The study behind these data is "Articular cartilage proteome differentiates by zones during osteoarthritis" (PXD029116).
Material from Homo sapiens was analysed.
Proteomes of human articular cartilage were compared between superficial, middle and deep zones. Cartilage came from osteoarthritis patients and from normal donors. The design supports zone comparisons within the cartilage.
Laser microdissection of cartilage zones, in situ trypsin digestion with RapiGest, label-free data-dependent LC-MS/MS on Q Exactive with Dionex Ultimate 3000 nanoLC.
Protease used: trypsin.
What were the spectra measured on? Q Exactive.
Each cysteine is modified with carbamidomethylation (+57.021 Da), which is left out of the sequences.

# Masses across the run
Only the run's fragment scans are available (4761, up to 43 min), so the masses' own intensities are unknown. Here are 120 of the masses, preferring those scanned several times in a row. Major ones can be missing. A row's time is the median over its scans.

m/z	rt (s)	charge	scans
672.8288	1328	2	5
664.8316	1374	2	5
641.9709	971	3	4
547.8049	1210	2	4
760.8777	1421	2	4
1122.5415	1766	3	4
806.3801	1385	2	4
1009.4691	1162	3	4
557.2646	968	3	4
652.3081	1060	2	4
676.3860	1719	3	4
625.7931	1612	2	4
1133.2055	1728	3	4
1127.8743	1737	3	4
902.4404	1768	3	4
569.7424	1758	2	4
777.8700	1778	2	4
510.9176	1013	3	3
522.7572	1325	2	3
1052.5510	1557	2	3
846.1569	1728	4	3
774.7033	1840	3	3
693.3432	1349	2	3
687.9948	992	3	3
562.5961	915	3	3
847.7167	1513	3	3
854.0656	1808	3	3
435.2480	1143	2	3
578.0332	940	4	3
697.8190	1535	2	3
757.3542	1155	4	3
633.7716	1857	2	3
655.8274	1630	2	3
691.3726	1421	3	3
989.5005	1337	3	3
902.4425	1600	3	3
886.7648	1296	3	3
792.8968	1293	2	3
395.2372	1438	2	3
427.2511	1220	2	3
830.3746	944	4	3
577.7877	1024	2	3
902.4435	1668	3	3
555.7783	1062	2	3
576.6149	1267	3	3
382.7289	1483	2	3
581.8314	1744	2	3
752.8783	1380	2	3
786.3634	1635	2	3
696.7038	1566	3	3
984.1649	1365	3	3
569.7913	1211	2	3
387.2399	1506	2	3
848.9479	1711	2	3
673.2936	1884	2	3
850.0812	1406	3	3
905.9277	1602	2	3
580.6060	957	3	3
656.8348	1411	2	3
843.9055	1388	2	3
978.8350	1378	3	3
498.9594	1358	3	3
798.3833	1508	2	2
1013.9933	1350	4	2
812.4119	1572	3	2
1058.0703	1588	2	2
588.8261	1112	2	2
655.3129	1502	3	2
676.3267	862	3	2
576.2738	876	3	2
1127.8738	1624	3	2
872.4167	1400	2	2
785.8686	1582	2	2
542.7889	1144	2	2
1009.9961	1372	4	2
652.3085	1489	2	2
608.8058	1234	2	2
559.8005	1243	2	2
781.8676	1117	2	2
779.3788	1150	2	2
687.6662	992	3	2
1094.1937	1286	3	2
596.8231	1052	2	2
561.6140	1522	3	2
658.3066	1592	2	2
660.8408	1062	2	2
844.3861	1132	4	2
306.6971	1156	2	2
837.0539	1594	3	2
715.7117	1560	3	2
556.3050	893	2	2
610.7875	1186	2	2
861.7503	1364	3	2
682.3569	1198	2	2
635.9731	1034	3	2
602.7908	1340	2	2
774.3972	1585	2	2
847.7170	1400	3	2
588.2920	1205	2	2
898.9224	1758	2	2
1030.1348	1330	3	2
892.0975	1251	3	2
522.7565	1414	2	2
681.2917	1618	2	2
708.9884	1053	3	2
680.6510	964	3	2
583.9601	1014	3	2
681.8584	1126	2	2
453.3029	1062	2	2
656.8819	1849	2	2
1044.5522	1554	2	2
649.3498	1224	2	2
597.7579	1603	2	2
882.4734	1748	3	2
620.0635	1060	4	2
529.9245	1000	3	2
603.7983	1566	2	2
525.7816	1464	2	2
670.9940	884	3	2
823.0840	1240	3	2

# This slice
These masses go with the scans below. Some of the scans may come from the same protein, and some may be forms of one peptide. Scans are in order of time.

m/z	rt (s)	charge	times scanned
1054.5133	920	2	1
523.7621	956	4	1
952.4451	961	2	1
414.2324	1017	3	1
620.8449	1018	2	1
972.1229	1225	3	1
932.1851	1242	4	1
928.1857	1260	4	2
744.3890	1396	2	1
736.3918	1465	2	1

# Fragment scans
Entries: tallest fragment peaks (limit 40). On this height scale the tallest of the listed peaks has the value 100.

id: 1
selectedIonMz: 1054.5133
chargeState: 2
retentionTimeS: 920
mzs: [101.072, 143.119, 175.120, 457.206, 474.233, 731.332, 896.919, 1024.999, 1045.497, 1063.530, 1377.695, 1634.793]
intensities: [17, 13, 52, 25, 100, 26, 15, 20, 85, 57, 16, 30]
First choice: GIQGPQGPRGDKGEAGEP[Oxidation]GER (0.40)
Matched peaks: 101.072 [imm. Q] | 143.119 [a(2)] | 175.120 [y(1)] | 457.206 [y(4)-NH3] | 474.233 [y(4)] | 731.332 [y(7)] | 896.919 [y(18)-NH3(2+)] | 1045.497 [y(10)] | 1063.530 [b(11)] | 1377.695 [b(14)] | 1634.793 [b(17)]

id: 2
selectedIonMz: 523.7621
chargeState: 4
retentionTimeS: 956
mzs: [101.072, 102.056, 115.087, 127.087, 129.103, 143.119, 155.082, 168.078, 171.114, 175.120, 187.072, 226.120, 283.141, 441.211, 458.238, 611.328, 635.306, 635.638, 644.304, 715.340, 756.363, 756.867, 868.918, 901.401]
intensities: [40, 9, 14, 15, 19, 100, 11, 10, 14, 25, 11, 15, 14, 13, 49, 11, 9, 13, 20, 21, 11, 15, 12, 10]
First choice: GIQGPQGPRGDKGEAGEPGER (0.90)
Matched peaks: 101.072 [imm. Q] | 102.056 [imm. E] | 127.087 [internal GP-CO] | 143.119 [a(2)] | 155.082 [internal GP] | 171.114 [b(2)] | 175.120 [y(1)] | 187.072 [internal GE] | 226.120 [internal PQ] | 283.141 [internal QGP] | 441.211 [y(4)-NH3] | 458.238 [y(4)] | 611.328 [internal PRGDKG] | 644.304 [y(6)] | 715.340 [y(7)] | 756.363 [y(15)(2+)] | 756.867 [y(15)(2+) isotope] | 868.918 [y(17)(2+)] | 901.401 [y(9)]

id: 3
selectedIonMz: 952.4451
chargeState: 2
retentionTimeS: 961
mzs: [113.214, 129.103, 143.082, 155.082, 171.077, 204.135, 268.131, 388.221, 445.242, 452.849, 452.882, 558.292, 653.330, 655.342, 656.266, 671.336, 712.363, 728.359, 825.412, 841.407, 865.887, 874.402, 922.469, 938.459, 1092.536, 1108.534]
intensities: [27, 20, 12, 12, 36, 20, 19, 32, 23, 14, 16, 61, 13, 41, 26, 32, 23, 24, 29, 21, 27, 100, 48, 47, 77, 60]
First choice: VGP[Oxidation]P[Oxidation]GSNGNP[Oxidation]GPP[Oxidation]GPP[Oxidation]GPSGK (0.25) / VGPP[Oxidation]GSNGNP[Oxidation]GP[Oxidation]P[Oxidation]GPP[Oxidation]GPSGK (0.20) / VGPP[Oxidation]GSNGNP[Oxidation]GPP[Oxidation]GP[Oxidation]P[Oxidation]GPSGK (0.15)
Matched peaks for the first candidate: 129.103 [a(2)] | 143.082 [internal GP[Oxidation]-CO] | 155.082 [internal GP] | 171.077 [internal GP[Oxidation]] | 204.135 [y(2)] | 268.131 [internal P[Oxidation]GP] | 388.221 [y(4)] | 445.242 [y(5)] | 558.292 [y(6)] | 655.342 [y(7)] | 712.363 [y(8)] | 825.412 [y(9)] | 865.887 [y(19)-NH3(2+)] | 874.402 [y(19)(2+)] | 922.469 [y(10)] | 1092.536 [y(12)]

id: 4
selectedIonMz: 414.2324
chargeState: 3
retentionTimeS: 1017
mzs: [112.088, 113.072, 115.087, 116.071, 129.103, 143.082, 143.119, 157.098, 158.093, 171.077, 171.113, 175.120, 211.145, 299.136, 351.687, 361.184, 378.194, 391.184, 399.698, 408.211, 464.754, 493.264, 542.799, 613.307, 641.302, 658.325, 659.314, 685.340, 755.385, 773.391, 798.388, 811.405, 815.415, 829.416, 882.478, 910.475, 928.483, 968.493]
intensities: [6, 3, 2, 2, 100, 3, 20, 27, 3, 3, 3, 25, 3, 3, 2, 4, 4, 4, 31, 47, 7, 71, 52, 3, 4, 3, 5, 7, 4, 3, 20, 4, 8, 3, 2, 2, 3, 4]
First choice: GVVGLP[Oxidation]GQRGER (0.90)
Matched peaks: 112.088 [imm. R-NH3] | 129.103 [a(2)] | 143.082 [internal P[Oxidation]G-CO] | 143.119 [internal GL-CO] | 157.098 [b(2)] | 158.093 [y(1)-NH3] | 171.077 [internal P[Oxidation]G] | 171.113 [internal GL] | 175.120 [y(1)] | 299.136 [internal P[Oxidation]GQ] | 351.687 [y(6)(2+)] | 361.184 [y(3)] | 399.698 [y(7)-NH3(2+)] | 408.211 [y(7)(2+)] | 464.754 [y(8)(2+)] | 493.264 [y(9)(2+)] | 542.799 [y(10)(2+)] | 641.302 [internal P[Oxidation]GQRGE] | 685.340 [y(6)-NH3] | 798.388 [y(7)-NH3] | 815.415 [y(7)] | 968.493 [y(9)-NH3]

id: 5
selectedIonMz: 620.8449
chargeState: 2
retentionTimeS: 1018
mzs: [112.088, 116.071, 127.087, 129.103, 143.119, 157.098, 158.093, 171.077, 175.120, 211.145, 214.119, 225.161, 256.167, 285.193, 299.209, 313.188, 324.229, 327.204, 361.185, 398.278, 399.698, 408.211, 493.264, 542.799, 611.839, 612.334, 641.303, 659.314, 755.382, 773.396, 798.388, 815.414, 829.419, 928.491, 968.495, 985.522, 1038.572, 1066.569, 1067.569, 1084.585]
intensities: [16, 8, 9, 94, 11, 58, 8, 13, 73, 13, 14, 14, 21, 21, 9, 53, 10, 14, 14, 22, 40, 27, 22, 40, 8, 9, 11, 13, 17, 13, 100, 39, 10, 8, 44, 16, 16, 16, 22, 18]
The same neutral mass as scan 4, at another charge and at about the same time. Shared peaks include scan 4's b(2), y(1), y(3), y(7), y(7)(2+), y(9)(2+) and y(10)(2+).
First choice: GVVGLP[Oxidation]GQRGER (0.70)
Matched peaks: 112.088 [imm. R-NH3] | 129.103 [a(2)] | 157.098 [b(2)] | 158.093 [y(1)-NH3] | 171.077 [internal P[Oxidation]G] | 175.120 [y(1)] | 256.167 [b(3)] | 285.193 [a(4)] | 313.188 [b(4)] | 361.185 [y(3)] | 399.698 [y(7)-NH3(2+)] | 408.211 [y(7)(2+)] | 493.264 [y(9)(2+)] | 542.799 [y(10)(2+)] | 611.839 [precursor-H2O(2+)] | 612.334 [precursor-NH3(2+)] | 641.303 [internal P[Oxidation]GQRGE] | 798.388 [y(7)-NH3] | 815.414 [y(7)] | 968.495 [y(9)-NH3] | 985.522 [y(9)] | 1038.572 [a(11)] | 1066.569 [b(11)] | 1067.569 [y(10)-NH3] | 1084.585 [y(10)]

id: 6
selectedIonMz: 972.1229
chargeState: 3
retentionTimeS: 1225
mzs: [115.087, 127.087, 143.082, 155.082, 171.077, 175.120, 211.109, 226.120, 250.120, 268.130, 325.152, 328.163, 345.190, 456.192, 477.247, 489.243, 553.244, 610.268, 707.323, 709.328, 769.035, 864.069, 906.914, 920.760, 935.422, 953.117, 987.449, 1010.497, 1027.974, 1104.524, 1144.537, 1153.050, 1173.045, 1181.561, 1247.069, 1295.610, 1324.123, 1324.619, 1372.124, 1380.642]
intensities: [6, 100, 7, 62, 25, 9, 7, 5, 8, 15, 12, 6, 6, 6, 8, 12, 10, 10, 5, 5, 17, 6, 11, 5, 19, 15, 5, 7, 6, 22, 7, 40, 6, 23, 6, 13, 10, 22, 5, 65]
First choice: GPP[Oxidation]GPMGPPGLAGPP[Oxidation]GESGREGAP[Oxidation]GAEGSP[Oxidation]GR (0.35)
Matched peaks: 127.087 [a(2)] | 143.082 [internal P[Oxidation]G-CO] | 155.082 [b(2)] | 171.077 [internal P[Oxidation]G] | 175.120 [y(1)] | 211.109 [internal PP[Oxidation]] | 226.120 [internal AGP] | 250.120 [b(3)-H2O] | 268.130 [b(3)] | 325.152 [b(4)] | 328.163 [y(3)-NH3] | 345.190 [y(3)] | 456.192 [internal P[Oxidation]GPMG] | 489.243 [y(5)] | 553.244 [b(6)] | 610.268 [b(7)] | 707.323 [b(8)] | 906.914 [y(19)(2+)] | 920.760 [y(30)(3+)] | 935.422 [y(20)(2+)] | 953.117 [y(31)(3+)] | 987.449 [y(11)] | 1104.524 [y(24)(2+)] | 1144.537 [y(25)-NH3(2+)] | 1153.050 [y(25)(2+)] | 1173.045 [y(26)-NH3(2+)] | 1181.561 [y(26)(2+)] | 1295.610 [y(28)(2+)] | 1324.123 [y(29)(2+)] | 1324.619 [y(29)(2+) isotope] | 1372.124 [y(30)-NH3(2+)] | 1380.642 [y(30)(2+)]

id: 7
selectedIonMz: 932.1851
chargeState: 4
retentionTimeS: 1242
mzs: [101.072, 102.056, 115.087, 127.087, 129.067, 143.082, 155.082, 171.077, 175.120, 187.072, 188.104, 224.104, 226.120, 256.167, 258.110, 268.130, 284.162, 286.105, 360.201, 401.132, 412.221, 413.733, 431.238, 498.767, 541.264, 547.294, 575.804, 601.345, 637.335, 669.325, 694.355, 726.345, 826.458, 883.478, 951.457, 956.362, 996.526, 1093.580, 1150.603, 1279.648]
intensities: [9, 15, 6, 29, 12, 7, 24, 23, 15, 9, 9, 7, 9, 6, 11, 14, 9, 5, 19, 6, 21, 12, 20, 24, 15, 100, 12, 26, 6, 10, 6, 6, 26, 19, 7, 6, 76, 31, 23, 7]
First choice: AGEP[Oxidation]GLQGPAGP[Oxidation]P[Oxidation]GEKGEP[Oxidation]GDDGPSGAEGPP[Oxidation]GPQGLAGQR (0.20) / AGEP[Oxidation]GLQGPAGPP[Oxidation]GEKGEP[Oxidation]GDDGP[Oxidation]SGAEGPP[Oxidation]GPQGLAGQR (0.15)
Matched peaks for the first candidate: 101.072 [a(2)] | 102.056 [imm. E] | 127.087 [internal GP-CO] | 129.067 [b(2)] | 143.082 [internal P[Oxidation]G-CO] | 155.082 [internal GP] | 171.077 [internal P[Oxidation]G] | 175.120 [y(1)] | 187.072 [internal GE] | 226.120 [internal PQ] | 258.110 [b(3)] | 268.130 [internal GPP[Oxidation]] | 284.162 [internal P[Oxidation]GL] | 286.105 [internal P[Oxidation]GD] | 360.201 [y(3)] | 401.132 [internal P[Oxidation]GDD] | 412.221 [internal P[Oxidation]GLQ] | 413.733 [y(8)(2+)] | 431.238 [y(4)] | 498.767 [y(10)(2+)] | 541.264 [b(6)] | 547.294 [y(11)(2+)] | 575.804 [y(12)(2+)] | 601.345 [y(6)] | 669.325 [b(7)] | 726.345 [b(8)] | 826.458 [y(8)] | 883.478 [y(9)] | 951.457 [b(11)] | 996.526 [y(10)] | 1093.580 [y(11)] | 1150.603 [y(12)] | 1279.648 [y(13)]

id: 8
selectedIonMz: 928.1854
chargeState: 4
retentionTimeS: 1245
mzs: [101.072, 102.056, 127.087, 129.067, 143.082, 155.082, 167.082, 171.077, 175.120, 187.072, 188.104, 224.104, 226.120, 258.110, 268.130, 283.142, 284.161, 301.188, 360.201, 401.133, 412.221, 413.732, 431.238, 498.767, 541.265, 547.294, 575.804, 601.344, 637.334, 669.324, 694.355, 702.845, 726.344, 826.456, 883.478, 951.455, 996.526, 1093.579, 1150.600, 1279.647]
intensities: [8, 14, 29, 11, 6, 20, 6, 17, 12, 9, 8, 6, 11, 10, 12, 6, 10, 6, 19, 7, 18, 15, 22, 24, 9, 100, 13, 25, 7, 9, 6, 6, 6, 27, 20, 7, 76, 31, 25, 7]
First choice: AGEP[Oxidation]GLQGPAGPP[Oxidation]GEKGEP[Oxidation]GDDGPSGAEGPP[Oxidation]GPQGLAGQR (0.30)
Matched peaks: 101.072 [a(2)] | 102.056 [imm. E] | 127.087 [internal GP-CO] | 129.067 [b(2)] | 143.082 [internal P[Oxidation]G-CO] | 155.082 [internal GP] | 171.077 [internal P[Oxidation]G] | 175.120 [y(1)] | 187.072 [internal GE] | 226.120 [internal PQ] | 258.110 [b(3)] | 268.130 [internal GPP[Oxidation]] | 283.142 [internal QGP] | 284.161 [internal P[Oxidation]GL] | 360.201 [y(3)] | 401.133 [internal P[Oxidation]GDD] | 412.221 [internal P[Oxidation]GLQ] | 413.732 [y(8)(2+)] | 431.238 [y(4)] | 498.767 [y(10)(2+)] | 541.265 [b(6)] | 547.294 [y(11)(2+)] | 575.804 [y(12)(2+)] | 601.344 [y(6)] | 669.324 [b(7)] | 726.344 [b(8)] | 826.456 [y(8)] | 883.478 [y(9)] | 951.455 [b(11)] | 996.526 [y(10)] | 1093.579 [y(11)] | 1150.600 [y(12)] | 1279.647 [y(13)]

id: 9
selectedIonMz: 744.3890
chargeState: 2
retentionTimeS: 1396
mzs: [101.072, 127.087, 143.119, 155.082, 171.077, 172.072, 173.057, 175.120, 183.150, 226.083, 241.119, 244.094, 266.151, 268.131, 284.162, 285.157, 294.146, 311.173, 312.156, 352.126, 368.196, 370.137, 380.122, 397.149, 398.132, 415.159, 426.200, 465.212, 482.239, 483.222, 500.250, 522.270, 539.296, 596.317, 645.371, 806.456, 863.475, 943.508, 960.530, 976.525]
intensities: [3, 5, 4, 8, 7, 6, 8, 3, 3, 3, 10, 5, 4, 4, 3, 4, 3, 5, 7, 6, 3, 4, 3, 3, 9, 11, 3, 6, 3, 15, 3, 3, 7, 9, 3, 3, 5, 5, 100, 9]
First choice: DGANGIPGPIGPP[Oxidation]GPR (0.65)
Matched peaks: 127.087 [internal PG-CO] | 155.082 [internal PG] | 171.077 [internal P[Oxidation]G] | 172.072 [internal NG] | 173.057 [b(2)] | 175.120 [y(1)] | 226.083 [b(3)-H2O] | 244.094 [b(3)] | 268.131 [internal GPP[Oxidation]] | 285.157 [internal NGI] | 397.149 [b(5)-H2O] | 398.132 [b(5)-NH3] | 415.159 [b(5)] | 522.270 [y(5)-NH3] | 539.296 [y(5)] | 596.317 [y(6)] | 806.456 [y(8)] | 863.475 [y(9)] | 943.508 [y(10)-NH3] | 960.530 [y(10)]

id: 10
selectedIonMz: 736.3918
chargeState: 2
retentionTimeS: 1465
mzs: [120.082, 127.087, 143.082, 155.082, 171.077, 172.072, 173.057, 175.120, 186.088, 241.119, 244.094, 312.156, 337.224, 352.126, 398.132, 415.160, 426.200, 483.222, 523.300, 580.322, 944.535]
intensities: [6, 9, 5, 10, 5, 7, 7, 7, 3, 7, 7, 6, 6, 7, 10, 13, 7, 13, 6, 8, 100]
First choice: DGANGIPGPIGPPGPR (0.90)
Matched peaks: 127.087 [internal PG-CO] | 155.082 [internal PG] | 172.072 [internal NG] | 173.057 [b(2)] | 175.120 [y(1)] | 186.088 [internal AN] | 244.094 [b(3)] | 398.132 [b(5)-NH3] | 415.160 [b(5)] | 523.300 [y(5)] | 580.322 [y(6)] | 944.535 [y(10)]

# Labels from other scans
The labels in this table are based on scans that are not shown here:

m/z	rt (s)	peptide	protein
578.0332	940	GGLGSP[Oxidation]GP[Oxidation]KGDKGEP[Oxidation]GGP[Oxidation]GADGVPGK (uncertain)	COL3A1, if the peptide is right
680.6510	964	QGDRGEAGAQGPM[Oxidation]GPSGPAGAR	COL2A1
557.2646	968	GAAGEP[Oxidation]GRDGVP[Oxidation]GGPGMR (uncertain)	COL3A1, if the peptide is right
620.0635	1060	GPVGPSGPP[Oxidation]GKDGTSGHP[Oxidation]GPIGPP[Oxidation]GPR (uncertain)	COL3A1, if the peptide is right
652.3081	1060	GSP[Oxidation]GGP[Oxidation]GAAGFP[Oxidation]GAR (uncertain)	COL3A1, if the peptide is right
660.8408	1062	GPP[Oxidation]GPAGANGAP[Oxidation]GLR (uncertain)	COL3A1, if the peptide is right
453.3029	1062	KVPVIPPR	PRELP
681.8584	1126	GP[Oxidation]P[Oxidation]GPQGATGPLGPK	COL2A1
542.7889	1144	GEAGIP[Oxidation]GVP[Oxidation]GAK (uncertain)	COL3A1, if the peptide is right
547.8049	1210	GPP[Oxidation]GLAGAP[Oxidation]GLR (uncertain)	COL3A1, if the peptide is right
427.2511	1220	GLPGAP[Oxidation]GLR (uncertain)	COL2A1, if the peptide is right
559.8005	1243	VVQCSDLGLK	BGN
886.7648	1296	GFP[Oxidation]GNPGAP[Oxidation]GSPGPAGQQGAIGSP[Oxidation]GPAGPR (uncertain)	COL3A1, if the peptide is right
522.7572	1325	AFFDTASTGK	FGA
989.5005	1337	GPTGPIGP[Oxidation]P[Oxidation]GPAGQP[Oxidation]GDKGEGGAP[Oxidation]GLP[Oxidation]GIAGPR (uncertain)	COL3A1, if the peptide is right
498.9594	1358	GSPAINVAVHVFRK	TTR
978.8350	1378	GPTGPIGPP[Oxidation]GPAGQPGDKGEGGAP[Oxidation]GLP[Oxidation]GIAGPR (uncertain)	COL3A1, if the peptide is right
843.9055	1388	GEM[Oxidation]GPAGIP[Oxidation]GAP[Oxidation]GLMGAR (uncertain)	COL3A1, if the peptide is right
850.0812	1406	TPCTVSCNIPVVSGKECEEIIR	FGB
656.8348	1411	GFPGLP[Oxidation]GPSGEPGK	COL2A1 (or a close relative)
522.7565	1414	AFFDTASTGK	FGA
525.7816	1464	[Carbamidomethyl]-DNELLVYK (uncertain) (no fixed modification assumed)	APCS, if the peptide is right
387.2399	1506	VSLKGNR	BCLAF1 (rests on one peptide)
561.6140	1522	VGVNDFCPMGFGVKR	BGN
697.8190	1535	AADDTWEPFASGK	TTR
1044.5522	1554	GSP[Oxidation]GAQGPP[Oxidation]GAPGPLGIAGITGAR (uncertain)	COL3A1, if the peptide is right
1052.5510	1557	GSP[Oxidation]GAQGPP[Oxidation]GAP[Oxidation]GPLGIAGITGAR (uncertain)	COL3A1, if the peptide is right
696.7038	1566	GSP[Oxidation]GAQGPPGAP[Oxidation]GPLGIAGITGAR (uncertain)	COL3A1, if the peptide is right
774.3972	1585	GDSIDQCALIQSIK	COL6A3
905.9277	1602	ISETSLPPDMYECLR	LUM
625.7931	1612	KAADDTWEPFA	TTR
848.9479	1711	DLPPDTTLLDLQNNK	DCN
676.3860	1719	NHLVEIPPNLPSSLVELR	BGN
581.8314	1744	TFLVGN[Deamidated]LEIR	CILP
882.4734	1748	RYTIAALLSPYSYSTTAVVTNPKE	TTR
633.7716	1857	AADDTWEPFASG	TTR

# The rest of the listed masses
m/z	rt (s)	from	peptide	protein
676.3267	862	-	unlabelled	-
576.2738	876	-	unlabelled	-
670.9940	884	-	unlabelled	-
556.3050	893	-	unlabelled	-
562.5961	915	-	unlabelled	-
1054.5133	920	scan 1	GIQGPQGPRGDKGEAGEP[Oxidation]GER (only a guess)	COL2A1, if the peptide is right
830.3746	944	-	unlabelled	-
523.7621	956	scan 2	GIQGPQGPRGDKGEAGEPGER	COL2A1
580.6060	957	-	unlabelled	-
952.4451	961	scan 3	VGP[Oxidation]P[Oxidation]GSNGNP[Oxidation]GPP[Oxidation]GPP[Oxidation]GPSGK (only a guess)	COL2A1, if the peptide is right
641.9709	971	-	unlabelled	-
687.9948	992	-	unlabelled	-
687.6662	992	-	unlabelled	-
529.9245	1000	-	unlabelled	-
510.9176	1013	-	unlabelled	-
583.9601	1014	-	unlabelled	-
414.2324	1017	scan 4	GVVGLP[Oxidation]GQRGER	COL1A1
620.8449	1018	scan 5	GVVGLP[Oxidation]GQRGER (uncertain)	COL1A1, if the peptide is right
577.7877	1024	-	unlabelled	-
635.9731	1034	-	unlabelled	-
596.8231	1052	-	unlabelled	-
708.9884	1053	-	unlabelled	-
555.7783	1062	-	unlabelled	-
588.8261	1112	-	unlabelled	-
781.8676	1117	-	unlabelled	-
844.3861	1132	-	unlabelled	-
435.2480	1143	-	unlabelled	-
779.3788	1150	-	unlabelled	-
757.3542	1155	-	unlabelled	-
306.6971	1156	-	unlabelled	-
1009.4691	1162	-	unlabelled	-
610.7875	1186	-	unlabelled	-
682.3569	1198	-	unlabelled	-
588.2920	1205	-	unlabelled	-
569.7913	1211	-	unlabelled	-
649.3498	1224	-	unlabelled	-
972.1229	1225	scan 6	GPP[Oxidation]GPMGPPGLAGPP[Oxidation]GESGREGAP[Oxidation]GAEGSP[Oxidation]GR (only a guess)	COL1A1, if the peptide is right
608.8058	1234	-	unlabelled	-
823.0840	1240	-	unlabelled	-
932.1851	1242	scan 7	AGEP[Oxidation]GLQGPAGP[Oxidation]P[Oxidation]GEKGEP[Oxidation]GDDGPSGAEGPP[Oxidation]GPQGLAGQR (only a guess)	COL2A1, if the peptide is right
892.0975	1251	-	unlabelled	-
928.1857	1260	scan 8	AGEP[Oxidation]GLQGPAGPP[Oxidation]GEKGEP[Oxidation]GDDGPSGAEGPP[Oxidation]GPQGLAGQR (only a guess)	COL2A1, if the peptide is right
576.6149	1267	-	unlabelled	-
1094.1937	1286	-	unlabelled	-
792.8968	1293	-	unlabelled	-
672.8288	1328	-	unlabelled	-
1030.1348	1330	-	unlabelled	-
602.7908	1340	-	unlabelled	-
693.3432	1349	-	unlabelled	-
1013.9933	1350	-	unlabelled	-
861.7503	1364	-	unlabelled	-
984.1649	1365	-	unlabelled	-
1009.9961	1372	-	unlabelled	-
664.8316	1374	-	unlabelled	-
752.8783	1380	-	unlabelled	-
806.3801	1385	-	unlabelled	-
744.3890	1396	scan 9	DGANGIPGPIGPP[Oxidation]GPR (uncertain)	COL2A1, if the peptide is right
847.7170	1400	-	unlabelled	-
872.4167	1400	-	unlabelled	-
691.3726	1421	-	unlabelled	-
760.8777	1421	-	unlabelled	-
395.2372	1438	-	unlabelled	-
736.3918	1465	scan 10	DGANGIPGPIGPPGPR	COL2A1
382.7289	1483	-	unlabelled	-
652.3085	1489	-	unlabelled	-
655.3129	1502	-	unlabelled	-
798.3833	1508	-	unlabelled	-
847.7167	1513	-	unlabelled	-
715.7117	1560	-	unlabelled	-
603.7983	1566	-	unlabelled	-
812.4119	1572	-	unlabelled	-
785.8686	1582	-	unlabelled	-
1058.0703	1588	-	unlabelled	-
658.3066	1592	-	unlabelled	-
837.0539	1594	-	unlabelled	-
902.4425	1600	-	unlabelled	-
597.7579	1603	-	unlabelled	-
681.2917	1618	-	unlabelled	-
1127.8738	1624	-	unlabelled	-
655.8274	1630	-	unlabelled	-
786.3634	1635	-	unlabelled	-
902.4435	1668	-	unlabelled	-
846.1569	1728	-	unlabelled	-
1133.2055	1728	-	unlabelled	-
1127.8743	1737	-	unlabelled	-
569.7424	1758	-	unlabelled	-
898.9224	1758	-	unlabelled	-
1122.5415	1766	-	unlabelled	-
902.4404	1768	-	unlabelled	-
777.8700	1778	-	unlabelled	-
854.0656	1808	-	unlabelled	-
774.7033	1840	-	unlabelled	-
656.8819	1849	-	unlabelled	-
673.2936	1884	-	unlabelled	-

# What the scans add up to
- Scans 2 and 10: 2 peptides of Collagen alpha-1(II) chain (COL2A1, P02458). These scans cover residues 1107-1127 and 1175-1190 of its 1487 residues. Scans 1, 3, 7, 8 and 9 may belong here too.